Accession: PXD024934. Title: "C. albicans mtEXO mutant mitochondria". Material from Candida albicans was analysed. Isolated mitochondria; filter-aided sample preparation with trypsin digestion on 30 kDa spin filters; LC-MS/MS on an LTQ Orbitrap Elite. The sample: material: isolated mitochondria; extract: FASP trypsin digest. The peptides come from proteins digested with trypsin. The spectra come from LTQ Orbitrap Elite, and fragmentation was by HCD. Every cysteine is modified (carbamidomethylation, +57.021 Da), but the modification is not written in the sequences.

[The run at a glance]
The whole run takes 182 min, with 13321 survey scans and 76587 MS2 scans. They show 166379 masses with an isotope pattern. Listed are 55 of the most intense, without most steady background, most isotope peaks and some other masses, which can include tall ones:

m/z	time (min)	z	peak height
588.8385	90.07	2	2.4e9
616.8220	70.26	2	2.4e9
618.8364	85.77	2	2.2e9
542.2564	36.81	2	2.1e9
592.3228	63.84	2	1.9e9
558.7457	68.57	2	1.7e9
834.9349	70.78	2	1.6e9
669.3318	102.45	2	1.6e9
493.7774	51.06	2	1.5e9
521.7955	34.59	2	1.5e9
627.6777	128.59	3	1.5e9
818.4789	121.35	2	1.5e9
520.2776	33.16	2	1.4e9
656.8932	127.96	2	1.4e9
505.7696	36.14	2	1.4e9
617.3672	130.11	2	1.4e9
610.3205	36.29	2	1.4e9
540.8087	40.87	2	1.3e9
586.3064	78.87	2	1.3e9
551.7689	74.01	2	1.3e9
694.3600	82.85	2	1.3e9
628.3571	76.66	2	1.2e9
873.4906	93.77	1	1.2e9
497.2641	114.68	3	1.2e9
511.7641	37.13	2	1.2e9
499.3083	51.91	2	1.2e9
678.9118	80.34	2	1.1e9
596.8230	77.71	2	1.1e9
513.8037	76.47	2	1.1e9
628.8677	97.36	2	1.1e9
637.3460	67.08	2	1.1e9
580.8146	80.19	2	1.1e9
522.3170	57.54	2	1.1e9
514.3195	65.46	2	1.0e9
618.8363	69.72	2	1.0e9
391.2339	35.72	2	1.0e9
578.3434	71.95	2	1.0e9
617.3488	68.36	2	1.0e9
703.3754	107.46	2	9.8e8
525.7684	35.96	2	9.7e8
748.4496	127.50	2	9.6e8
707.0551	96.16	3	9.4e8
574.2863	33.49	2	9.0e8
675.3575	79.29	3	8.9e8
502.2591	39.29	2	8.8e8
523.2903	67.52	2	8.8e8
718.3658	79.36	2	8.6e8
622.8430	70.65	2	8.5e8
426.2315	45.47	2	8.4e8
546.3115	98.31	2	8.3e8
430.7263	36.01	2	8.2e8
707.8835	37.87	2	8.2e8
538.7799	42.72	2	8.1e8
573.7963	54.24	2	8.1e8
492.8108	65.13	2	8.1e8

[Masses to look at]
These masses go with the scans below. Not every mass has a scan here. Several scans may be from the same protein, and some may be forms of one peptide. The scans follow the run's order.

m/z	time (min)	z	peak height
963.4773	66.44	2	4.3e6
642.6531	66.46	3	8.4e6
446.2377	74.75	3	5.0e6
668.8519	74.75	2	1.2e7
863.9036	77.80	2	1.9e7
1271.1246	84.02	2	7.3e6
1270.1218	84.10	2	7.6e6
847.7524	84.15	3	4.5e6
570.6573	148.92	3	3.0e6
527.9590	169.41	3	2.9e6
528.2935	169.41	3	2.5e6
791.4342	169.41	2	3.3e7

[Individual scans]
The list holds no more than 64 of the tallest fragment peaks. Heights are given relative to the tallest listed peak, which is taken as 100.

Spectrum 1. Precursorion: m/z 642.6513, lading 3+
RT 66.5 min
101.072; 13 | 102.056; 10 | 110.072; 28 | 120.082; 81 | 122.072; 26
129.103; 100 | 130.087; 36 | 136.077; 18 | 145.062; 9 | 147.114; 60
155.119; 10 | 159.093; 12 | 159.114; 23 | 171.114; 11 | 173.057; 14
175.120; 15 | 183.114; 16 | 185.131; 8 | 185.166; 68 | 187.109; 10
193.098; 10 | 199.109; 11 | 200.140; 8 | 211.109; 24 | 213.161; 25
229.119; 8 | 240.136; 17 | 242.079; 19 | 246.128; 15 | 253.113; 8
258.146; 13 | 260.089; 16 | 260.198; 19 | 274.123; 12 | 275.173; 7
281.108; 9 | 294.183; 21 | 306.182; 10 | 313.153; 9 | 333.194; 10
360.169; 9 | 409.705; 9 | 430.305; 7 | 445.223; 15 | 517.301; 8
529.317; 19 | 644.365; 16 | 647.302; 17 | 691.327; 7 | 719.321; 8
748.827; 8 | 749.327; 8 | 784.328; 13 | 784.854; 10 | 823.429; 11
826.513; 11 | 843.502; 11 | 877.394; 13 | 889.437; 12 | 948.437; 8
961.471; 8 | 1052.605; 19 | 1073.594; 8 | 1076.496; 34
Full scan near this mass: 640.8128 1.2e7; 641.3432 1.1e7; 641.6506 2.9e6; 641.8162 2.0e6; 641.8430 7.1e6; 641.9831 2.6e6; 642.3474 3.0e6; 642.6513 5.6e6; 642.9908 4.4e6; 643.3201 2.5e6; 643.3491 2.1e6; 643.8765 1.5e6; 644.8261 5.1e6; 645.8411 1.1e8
Top hit: AKEIFNQFATEGANEEK [90%]
Protein: Mitochondrial aspartate-glutamate transporter AGC1 (AGC1, Q5AL11)
Explained peaks: 147.114 -> y1+, 647.302 -> y6+, 877.394 -> y8+, 948.437 -> y9+, 200.140 -> b2+, 129.103 -> y1-H2O+, 130.087 -> y1-NH3+, 258.146 -> y2-H2O+, 183.114 -> b2-NH3+, 101.072 -> immonium Q, 102.056 -> immonium E, 120.082 -> immonium F

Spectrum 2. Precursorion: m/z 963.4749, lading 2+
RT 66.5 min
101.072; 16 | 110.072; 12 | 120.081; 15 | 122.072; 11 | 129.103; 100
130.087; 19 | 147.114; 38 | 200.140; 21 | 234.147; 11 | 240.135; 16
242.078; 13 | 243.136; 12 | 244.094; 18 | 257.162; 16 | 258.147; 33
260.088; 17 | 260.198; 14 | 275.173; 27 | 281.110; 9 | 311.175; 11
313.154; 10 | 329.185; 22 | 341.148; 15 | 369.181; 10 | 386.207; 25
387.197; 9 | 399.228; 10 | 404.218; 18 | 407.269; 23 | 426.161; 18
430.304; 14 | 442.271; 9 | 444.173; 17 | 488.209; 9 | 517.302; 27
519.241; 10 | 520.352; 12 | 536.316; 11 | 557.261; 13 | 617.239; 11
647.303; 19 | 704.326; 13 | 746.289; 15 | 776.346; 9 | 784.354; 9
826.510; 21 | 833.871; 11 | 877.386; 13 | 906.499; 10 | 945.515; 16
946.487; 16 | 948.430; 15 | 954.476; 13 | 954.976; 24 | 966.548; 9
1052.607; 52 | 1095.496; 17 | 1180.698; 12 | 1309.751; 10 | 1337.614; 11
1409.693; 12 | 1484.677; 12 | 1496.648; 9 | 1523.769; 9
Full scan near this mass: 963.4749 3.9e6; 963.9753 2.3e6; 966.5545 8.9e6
Same neutral mass as scan 1, at another charge and at about the same time. The peaks in common include that scan's b2+, y1+, y6+, y8+ and y9+.
Top hit: AKEIFNQFATEGANEEK [99%]
Protein: Mitochondrial aspartate-glutamate transporter AGC1 (AGC1, Q5AL11)
Explained peaks: 147.114 -> y1+, 519.241 -> y4+, 647.303 -> y6+, 776.346 -> y7+, 877.386 -> y8+, 948.430 -> y9+, 1095.496 -> y10+, 1337.614 -> y12+, 1484.677 -> y13+, 200.140 -> b2+, 329.185 -> b3+, 442.271 -> b4+, 129.103 -> y1-H2O+, 130.087 -> y1-NH3+, 258.147 -> y2-H2O+, 387.197 -> y3-H2O+, 311.175 -> b3-H2O+, 954.476 -> precursor-H2O++, 954.976 -> precursor-NH3++, 444.173 -> ANEE internal, 101.072 -> immonium Q, 120.081 -> immonium F

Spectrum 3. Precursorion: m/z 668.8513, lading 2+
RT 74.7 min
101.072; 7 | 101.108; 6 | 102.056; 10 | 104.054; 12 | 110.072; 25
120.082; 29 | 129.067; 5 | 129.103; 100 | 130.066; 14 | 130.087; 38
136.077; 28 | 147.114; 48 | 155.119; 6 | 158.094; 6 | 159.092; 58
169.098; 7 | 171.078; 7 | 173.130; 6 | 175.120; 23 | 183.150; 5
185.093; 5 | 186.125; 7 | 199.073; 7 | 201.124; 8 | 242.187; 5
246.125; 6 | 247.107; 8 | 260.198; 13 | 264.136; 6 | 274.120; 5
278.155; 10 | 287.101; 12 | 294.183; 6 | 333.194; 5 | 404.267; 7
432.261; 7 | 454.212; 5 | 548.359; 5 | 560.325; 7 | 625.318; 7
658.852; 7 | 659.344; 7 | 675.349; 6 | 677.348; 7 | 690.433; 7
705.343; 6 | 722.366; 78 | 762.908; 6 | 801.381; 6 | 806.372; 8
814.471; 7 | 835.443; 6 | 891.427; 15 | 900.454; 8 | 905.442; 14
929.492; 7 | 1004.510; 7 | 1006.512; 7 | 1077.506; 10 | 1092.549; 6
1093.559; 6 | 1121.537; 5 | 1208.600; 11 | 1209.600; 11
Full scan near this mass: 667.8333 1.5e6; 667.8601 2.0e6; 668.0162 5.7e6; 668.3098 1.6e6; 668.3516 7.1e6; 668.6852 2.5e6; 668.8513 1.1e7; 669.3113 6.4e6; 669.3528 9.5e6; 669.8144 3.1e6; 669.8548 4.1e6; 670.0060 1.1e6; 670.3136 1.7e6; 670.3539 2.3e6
Top hit: KGFVTEDNWLK [99%]
Protein: Mitochondrial aspartate-glutamate transporter AGC1 (AGC1, Q5AL11)
Explained peaks: 147.114 -> y1+, 260.198 -> y2+, 560.325 -> y4+, 675.349 -> y5+, 905.442 -> y7+, 1004.510 -> y8+, 1208.600 -> y10+, 186.125 -> b2+, 333.194 -> b3+, 432.261 -> b4+, 891.427 -> b8+, 1077.506 -> b9+, 129.103 -> y1-H2O+, 130.087 -> y1-NH3+, 242.187 -> y2-H2O+, 169.098 -> b2-NH3+, 101.108 -> a1+, 404.267 -> a4+, 102.056 -> immonium E, 120.082 -> immonium F, 159.092 -> immonium W, 1209.600 -> y10+ 13C

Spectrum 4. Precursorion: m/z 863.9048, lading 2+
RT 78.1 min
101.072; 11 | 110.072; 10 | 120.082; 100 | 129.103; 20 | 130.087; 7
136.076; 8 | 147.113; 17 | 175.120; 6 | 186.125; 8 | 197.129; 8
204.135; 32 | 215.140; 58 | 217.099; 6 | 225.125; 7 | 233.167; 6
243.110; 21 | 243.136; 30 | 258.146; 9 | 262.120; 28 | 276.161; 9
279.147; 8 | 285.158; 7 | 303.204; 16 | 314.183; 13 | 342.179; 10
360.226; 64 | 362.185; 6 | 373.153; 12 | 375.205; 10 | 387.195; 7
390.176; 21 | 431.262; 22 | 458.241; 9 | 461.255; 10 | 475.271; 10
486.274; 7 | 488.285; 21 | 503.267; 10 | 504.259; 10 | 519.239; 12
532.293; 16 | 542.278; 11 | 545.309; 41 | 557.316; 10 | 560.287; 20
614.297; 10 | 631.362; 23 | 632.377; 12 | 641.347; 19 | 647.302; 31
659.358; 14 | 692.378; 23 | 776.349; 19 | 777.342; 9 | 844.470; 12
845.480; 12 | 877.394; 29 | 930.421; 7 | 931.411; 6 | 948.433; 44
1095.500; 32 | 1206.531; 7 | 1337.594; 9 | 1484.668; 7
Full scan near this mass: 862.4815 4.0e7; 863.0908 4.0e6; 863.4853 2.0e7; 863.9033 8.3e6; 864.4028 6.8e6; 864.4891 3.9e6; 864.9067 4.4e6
Compared with scan 1, the neutral mass is about 199.14 Da lighter. Recurring here: that scan's y1+, y6+, y8+ and y9+.
Top hit: EIFNQFATEGANEEK [99%]
Protein: Mitochondrial aspartate-glutamate transporter AGC1 (AGC1, Q5AL11)
Explained peaks: 147.113 -> y1+, 519.239 -> y4+, 647.302 -> y6+, 776.349 -> y7+, 877.394 -> y8+, 948.433 -> y9+, 1095.500 -> y10+, 1337.594 -> y12+, 1484.668 -> y13+, 243.136 -> b2+, 129.103 -> y1-H2O+, 130.087 -> y1-NH3+, 258.146 -> y2-H2O+, 930.421 -> y9-H2O+, 931.411 -> y9-NH3+, 1206.531 -> y11-NH3+, 225.125 -> b2-H2O+, 614.297 -> b5-H2O+, 215.140 -> a2+, 243.110 -> GAN internal, 375.205 -> IFN internal, 390.176 -> FNQ internal, 503.267 -> IFNQ internal, 101.072 -> immonium Q, 120.082 -> immonium F

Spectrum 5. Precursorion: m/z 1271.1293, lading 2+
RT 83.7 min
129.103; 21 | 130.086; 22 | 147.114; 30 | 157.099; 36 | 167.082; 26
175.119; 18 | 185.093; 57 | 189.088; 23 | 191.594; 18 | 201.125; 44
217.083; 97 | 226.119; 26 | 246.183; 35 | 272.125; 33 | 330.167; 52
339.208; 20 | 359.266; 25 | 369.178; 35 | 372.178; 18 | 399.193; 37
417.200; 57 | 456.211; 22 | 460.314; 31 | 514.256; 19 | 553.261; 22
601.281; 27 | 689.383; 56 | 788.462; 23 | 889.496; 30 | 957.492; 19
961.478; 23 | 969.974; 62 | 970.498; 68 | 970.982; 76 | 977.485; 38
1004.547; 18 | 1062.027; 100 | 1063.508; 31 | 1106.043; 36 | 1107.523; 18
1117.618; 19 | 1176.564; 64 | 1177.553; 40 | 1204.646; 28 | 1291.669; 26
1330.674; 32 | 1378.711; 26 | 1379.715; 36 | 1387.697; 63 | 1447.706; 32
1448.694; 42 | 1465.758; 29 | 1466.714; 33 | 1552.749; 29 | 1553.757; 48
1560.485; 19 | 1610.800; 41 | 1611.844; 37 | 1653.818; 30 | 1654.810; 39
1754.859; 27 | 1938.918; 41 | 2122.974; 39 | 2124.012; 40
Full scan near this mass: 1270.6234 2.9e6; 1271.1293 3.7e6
Top hit: SELSPSPSTTSSSSSLDTVNDTLVK at M+2 [99%]
Protein: a variant or close relative of Mitochondrial aspartate-glutamate transporter AGC1 (AGC1, Q5AL11)
Explained peaks: 147.114 -> y1+, 246.183 -> y2+, 359.266 -> y3+, 460.314 -> y4+, 689.383 -> y6+, 788.462 -> y7+, 889.496 -> y8+, 1117.618 -> y10+, 1204.646 -> y11+, 1291.669 -> y12+, 1378.711 -> y13+, 1465.758 -> y14+, 1552.749 -> y15+, 1653.818 -> y16+, 1754.859 -> y17+, 1938.918 -> y19+, 969.974 -> y19++, 1062.027 -> y21++, 217.083 -> b2+, 330.167 -> b3+, 417.200 -> b4+, 514.256 -> b5+, 601.281 -> b6+, 129.103 -> y1-H2O+, 130.086 -> y1-NH3+, 1447.706 -> y14-H2O+, 1448.694 -> y14-NH3+, 961.478 -> y19-NH3++, 399.193 -> b4-H2O+, 189.088 -> a2+, 157.099 -> SP-CO internal, 167.082 -> SP-H2O internal, 185.093 -> SP internal, 201.125 -> LS internal, 272.125 -> SPS internal, 369.178 -> SPSP internal, 1379.715 -> y13+ 13C, 1553.757 -> y15+ 13C, 1654.810 -> y16+ 13C

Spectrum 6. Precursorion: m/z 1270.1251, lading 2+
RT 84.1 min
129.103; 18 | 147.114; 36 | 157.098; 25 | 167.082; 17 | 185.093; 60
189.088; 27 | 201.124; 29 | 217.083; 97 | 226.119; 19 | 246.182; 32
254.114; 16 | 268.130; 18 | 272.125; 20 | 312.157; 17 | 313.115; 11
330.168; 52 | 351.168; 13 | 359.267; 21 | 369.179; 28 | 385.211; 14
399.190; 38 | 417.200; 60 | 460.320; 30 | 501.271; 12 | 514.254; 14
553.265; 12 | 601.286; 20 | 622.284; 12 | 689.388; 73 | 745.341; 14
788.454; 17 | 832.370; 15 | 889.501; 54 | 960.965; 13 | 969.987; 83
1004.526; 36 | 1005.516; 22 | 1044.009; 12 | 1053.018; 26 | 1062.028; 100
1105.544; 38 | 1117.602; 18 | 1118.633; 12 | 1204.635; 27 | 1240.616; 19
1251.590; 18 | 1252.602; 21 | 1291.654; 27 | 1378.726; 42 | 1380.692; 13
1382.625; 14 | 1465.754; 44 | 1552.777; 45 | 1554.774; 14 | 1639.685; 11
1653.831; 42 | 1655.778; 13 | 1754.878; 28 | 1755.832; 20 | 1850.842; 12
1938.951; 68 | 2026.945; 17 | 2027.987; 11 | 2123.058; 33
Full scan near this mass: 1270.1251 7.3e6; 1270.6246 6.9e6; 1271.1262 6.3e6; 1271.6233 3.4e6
Top hit: SELSPSPSTTSSSSSLDTVNDTLVK [99%]
Protein: a variant or close relative of Mitochondrial aspartate-glutamate transporter AGC1 (AGC1, Q5AL11)
Explained peaks: 147.114 -> y1+, 246.182 -> y2+, 359.267 -> y3+, 460.320 -> y4+, 689.388 -> y6+, 788.454 -> y7+, 889.501 -> y8+, 1004.526 -> y9+, 1117.602 -> y10+, 1204.635 -> y11+, 1378.726 -> y13+, 1465.754 -> y14+, 1552.777 -> y15+, 1653.831 -> y16+, 1754.878 -> y17+, 1938.951 -> y19+, 969.987 -> y19++, 2123.058 -> y21+, 1062.028 -> y21++, 1105.544 -> y22++, 217.083 -> b2+, 330.168 -> b3+, 417.200 -> b4+, 514.254 -> b5+, 601.286 -> b6+, 1850.842 -> b19+, 129.103 -> y1-H2O+, 960.965 -> y19-H2O++, 1053.018 -> y21-H2O++, 312.157 -> b3-H2O+, 399.190 -> b4-H2O+, 189.088 -> a2+, 157.098 -> SP-CO internal, 167.082 -> SP-H2O internal, 185.093 -> SP internal, 201.124 -> LS internal, 254.114 -> SPS-H2O internal, 272.125 -> SPS internal, 369.179 -> SPSP internal, 385.211 -> LSPS internal

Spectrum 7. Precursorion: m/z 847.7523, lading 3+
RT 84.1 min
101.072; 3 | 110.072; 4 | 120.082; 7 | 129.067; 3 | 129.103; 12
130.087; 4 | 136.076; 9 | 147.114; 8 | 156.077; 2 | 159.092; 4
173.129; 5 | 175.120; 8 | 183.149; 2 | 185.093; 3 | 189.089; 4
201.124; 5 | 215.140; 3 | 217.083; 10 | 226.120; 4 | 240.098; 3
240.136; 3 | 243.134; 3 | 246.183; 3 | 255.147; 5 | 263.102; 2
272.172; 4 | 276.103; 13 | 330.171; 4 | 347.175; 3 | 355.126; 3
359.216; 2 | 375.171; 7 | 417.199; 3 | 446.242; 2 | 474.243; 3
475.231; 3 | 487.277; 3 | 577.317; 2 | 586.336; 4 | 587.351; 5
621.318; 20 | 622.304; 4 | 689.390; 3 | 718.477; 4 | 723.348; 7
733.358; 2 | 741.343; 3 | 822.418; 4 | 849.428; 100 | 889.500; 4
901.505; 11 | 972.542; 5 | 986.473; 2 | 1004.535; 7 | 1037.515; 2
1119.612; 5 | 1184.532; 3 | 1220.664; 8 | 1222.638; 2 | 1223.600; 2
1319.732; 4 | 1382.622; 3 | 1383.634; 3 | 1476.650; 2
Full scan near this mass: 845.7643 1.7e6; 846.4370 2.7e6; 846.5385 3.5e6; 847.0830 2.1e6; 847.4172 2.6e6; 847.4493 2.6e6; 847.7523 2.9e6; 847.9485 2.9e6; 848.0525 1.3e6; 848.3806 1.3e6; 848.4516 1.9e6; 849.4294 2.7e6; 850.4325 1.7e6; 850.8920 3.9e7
Top hit: SELSPSPSTTSSSSSLDTVNDTLVK at M+2 [90%]
Protein: a variant or close relative of Mitochondrial aspartate-glutamate transporter AGC1 (AGC1, Q5AL11)
Explained peaks: 147.114 -> y1+, 246.183 -> y2+, 689.390 -> y6+, 889.500 -> y8+, 1004.535 -> y9+, 217.083 -> b2+, 330.171 -> b3+, 417.199 -> b4+, 129.103 -> y1-H2O+, 130.087 -> y1-NH3+, 189.089 -> a2+

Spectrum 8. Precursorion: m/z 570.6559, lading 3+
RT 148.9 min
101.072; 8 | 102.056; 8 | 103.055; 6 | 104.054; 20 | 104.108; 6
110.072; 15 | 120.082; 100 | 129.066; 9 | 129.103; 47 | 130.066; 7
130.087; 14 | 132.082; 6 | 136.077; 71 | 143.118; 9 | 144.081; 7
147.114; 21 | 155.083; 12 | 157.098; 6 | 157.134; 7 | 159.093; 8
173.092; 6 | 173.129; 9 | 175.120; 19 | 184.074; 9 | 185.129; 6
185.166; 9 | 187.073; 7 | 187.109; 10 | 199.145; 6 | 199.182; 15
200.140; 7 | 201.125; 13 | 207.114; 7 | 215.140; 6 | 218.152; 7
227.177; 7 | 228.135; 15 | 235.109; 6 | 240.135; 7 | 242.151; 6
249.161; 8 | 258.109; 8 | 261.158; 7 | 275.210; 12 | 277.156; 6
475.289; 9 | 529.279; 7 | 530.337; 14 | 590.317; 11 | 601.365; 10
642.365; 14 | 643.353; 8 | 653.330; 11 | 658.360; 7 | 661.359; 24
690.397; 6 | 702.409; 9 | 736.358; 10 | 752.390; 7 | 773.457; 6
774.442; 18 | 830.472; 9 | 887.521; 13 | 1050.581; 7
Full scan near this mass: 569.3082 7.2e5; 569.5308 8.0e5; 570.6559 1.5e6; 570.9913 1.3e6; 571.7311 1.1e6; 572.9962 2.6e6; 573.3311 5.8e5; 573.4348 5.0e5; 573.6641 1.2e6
Top hit: QAFSLLYLIADAEKK [99%]
Protein: Mitochondrial aspartate-glutamate transporter AGC1 (AGC1, Q5AL11)
Explained peaks: 147.114 -> y1+, 275.210 -> y2+, 475.289 -> y4+, 590.317 -> y5+, 661.359 -> y6+, 774.442 -> y7+, 887.521 -> y8+, 1050.581 -> y9+, 129.103 -> y1-H2O+, 130.087 -> y1-NH3+, 529.279 -> b5-H2O+, 642.365 -> b6-H2O+, 643.353 -> b6-NH3+, 101.072 -> a1+, 157.134 -> IA-CO internal, 173.129 -> SL-CO internal, 185.129 -> IA internal, 187.073 -> AD internal, 199.182 -> LL-CO internal, 201.125 -> SL internal, 207.114 -> FS-CO internal, 227.177 -> LL internal, 235.109 -> FS internal, 249.161 -> LY-CO internal, 258.109 -> ADA internal, 277.156 -> LY internal, 102.056 -> immonium E, 120.082 -> immonium F, 136.077 -> immonium Y

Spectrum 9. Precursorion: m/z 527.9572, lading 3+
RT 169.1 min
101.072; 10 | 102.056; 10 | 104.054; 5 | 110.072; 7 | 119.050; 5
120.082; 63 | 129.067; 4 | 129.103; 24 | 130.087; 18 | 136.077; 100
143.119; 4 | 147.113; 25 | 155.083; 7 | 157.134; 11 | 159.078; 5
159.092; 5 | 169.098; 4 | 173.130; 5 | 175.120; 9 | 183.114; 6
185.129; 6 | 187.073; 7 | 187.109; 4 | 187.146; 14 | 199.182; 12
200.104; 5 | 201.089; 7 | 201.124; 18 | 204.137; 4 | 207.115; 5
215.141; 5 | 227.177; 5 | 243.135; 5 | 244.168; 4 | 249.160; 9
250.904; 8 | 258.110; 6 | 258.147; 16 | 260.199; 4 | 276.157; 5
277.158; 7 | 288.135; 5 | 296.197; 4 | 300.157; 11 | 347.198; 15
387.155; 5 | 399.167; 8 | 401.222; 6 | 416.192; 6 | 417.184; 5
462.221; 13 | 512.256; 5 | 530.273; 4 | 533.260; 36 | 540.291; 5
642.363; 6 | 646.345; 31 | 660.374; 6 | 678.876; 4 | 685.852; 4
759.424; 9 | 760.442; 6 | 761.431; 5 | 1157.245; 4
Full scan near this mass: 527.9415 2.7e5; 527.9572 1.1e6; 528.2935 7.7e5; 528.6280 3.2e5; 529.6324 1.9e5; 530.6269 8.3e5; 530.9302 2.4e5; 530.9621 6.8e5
Relative to scan 8, this peptide measures about 128.10 Da lighter. The peaks in common include that scan's y1+. Moved by the same mass: that scan's y4+ to 347.198 (y3+ here), y5+ to 462.221 (y4+ here), y6+ to 533.260 (y5+ here), y7+ to 646.345 (y6+ here), y8+ to 759.424 (y7+ here).
Top hit: QAFSLLYLIADAEK [99%]
Protein: Mitochondrial aspartate-glutamate transporter AGC1 (AGC1, Q5AL11)
Explained peaks: 147.113 -> y1+, 276.157 -> y2+, 347.198 -> y3+, 462.221 -> y4+, 533.260 -> y5+, 646.345 -> y6+, 759.424 -> y7+, 200.104 -> b2+, 660.374 -> b6+, 129.103 -> y1-H2O+, 130.087 -> y1-NH3+, 258.147 -> y2-H2O+, 416.192 -> b4-H2O+, 642.363 -> b6-H2O+, 101.072 -> a1+, 157.134 -> IA-CO internal, 159.078 -> AD-CO internal, 173.130 -> SL-CO internal, 183.114 -> SL-H2O internal, 185.129 -> IA internal, 187.073 -> AD internal, 199.182 -> LL-CO internal, 201.089 -> AE internal, 201.124 -> SL internal, 227.177 -> LL internal, 249.160 -> LY-CO internal, 258.110 -> ADA internal, 277.158 -> LY internal, 300.157 -> IAD internal, 387.155 -> ADAE internal, 102.056 -> immonium E, 120.082 -> immonium F, 136.077 -> immonium Y

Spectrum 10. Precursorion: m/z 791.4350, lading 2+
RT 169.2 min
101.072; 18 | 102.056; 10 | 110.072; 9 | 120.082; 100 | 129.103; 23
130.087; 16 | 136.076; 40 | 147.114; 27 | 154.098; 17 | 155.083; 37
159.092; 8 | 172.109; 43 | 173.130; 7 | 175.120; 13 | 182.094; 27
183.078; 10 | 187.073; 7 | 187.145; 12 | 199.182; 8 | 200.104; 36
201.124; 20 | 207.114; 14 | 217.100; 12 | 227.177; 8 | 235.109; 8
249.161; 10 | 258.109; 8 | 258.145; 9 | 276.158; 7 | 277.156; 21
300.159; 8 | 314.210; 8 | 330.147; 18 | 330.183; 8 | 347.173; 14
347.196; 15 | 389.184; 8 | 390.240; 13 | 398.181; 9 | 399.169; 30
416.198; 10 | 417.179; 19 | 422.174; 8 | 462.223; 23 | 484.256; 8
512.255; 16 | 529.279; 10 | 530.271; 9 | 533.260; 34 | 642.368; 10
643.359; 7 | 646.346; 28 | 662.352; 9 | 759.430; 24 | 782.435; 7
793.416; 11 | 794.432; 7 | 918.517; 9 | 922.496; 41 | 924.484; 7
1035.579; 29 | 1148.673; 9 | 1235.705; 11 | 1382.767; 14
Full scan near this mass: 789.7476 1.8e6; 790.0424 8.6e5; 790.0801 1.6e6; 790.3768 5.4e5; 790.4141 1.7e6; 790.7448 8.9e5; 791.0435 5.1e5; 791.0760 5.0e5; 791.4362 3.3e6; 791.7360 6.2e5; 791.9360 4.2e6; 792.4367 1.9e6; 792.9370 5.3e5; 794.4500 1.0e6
The same neutral mass as scan 9, in a different charge state and at about the same time. Shared peaks include that scan's b2+, y1+, y2+, y3+, y4+, y5+, y6+ and y7+.
Top hit: QAFSLLYLIADAEK [99%]
Protein: Mitochondrial aspartate-glutamate transporter AGC1 (AGC1, Q5AL11)
Explained peaks: 147.114 -> y1+, 276.158 -> y2+, 347.196 -> y3+, 462.223 -> y4+, 533.260 -> y5+, 646.346 -> y6+, 759.430 -> y7+, 922.496 -> y8+, 1035.579 -> y9+, 1148.673 -> y10+, 1235.705 -> y11+, 1382.767 -> y12+, 200.104 -> b2+, 347.173 -> b3+, 129.103 -> y1-H2O+, 130.087 -> y1-NH3+, 258.145 -> y2-H2O+, 182.094 -> b2-H2O+, 183.078 -> b2-NH3+, 330.147 -> b3-NH3+, 416.198 -> b4-H2O+, 417.179 -> b4-NH3+, 529.279 -> b5-H2O+, 642.368 -> b6-H2O+, 918.517 -> b8-H2O+, 101.072 -> a1+, 172.109 -> a2+, 782.435 -> precursor-H2O++, 173.130 -> SL-CO internal, 187.073 -> AD internal, 199.182 -> LL-CO internal, 201.124 -> SL internal, 207.114 -> FS-CO internal, 217.100 -> FS-H2O internal, 227.177 -> LL internal, 235.109 -> FS internal, 249.161 -> LY-CO internal, 258.109 -> ADA internal, 277.156 -> LY internal, 300.159 -> IAD internal, 314.210 -> SLL internal, 390.240 -> LLY internal, 102.056 -> immonium E, 120.082 -> immonium F, 136.076 -> immonium Y

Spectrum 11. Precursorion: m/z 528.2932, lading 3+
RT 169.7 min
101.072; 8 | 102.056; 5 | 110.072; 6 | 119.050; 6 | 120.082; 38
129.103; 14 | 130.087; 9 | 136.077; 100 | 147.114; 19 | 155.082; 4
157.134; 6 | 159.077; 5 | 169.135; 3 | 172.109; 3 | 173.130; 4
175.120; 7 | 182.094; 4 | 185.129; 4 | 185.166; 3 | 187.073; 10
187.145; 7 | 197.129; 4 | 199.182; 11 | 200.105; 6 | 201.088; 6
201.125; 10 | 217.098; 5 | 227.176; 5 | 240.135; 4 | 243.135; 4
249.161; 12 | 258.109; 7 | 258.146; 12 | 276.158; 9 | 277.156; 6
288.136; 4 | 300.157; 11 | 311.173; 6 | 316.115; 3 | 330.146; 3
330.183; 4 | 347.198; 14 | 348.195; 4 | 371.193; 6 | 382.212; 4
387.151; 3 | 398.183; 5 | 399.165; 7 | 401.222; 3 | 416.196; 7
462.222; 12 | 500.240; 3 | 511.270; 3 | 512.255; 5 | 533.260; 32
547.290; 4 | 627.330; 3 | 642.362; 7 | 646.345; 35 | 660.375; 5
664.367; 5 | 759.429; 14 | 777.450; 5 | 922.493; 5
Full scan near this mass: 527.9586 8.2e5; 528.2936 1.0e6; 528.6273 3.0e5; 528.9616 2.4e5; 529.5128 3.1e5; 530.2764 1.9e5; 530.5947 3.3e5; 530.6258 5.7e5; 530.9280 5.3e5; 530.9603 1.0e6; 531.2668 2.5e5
Top hit: QAFSLLYLIADAEK at M+1 [99%]
Protein: Mitochondrial aspartate-glutamate transporter AGC1 (AGC1, Q5AL11)
Explained peaks: 147.114 -> y1+, 276.158 -> y2+, 347.198 -> y3+, 462.222 -> y4+, 533.260 -> y5+, 646.345 -> y6+, 759.429 -> y7+, 922.493 -> y8+, 200.105 -> b2+, 547.290 -> b5+, 660.375 -> b6+, 129.103 -> y1-H2O+, 130.087 -> y1-NH3+, 258.146 -> y2-H2O+, 182.094 -> b2-H2O+, 330.146 -> b3-NH3+, 416.196 -> b4-H2O+, 642.362 -> b6-H2O+, 101.072 -> a1+, 172.109 -> a2+, 157.134 -> IA-CO internal, 159.077 -> AD-CO internal, 173.130 -> SL-CO internal, 185.129 -> IA internal, 187.073 -> AD internal, 199.182 -> LL-CO internal, 201.088 -> AE internal, 201.125 -> SL internal, 227.176 -> LL internal, 249.161 -> LY-CO internal, 258.109 -> ADA internal, 277.156 -> LY internal, 300.157 -> IAD internal, 316.115 -> DAE internal, 330.183 -> FSL-H2O internal, 348.195 -> FSL internal, 371.193 -> IADA internal, 387.151 -> ADAE internal, 102.056 -> immonium E, 120.082 -> immonium F, 136.077 -> immonium Y

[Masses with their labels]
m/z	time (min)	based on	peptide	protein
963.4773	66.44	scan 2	AKEIFNQFATEGANEEK	AGC1
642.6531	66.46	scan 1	AKEIFNQFATEGANEEK	AGC1
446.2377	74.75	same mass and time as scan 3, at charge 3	KGFVTEDNWLK	AGC1
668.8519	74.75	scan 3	KGFVTEDNWLK	AGC1
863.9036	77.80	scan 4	EIFNQFATEGANEEK	AGC1
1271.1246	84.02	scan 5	SELSPSPSTTSSSSSLDTVNDTLVK at M+2	a variant or close relative of AGC1
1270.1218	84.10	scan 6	SELSPSPSTTSSSSSLDTVNDTLVK	a variant or close relative of AGC1
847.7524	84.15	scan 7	SELSPSPSTTSSSSSLDTVNDTLVK at M+2	a variant or close relative of AGC1
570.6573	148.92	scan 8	QAFSLLYLIADAEKK	AGC1
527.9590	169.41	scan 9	QAFSLLYLIADAEK	AGC1
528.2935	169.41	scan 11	QAFSLLYLIADAEK at M+1	AGC1
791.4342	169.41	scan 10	QAFSLLYLIADAEK	AGC1

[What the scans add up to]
- Scans 1, 2, 3, 4, 5, 6, 7, 8, 9, 10 and 11: 6 peptides of Mitochondrial aspartate-glutamate transporter AGC1 (AGC1, Q5AL11) or of its close relatives.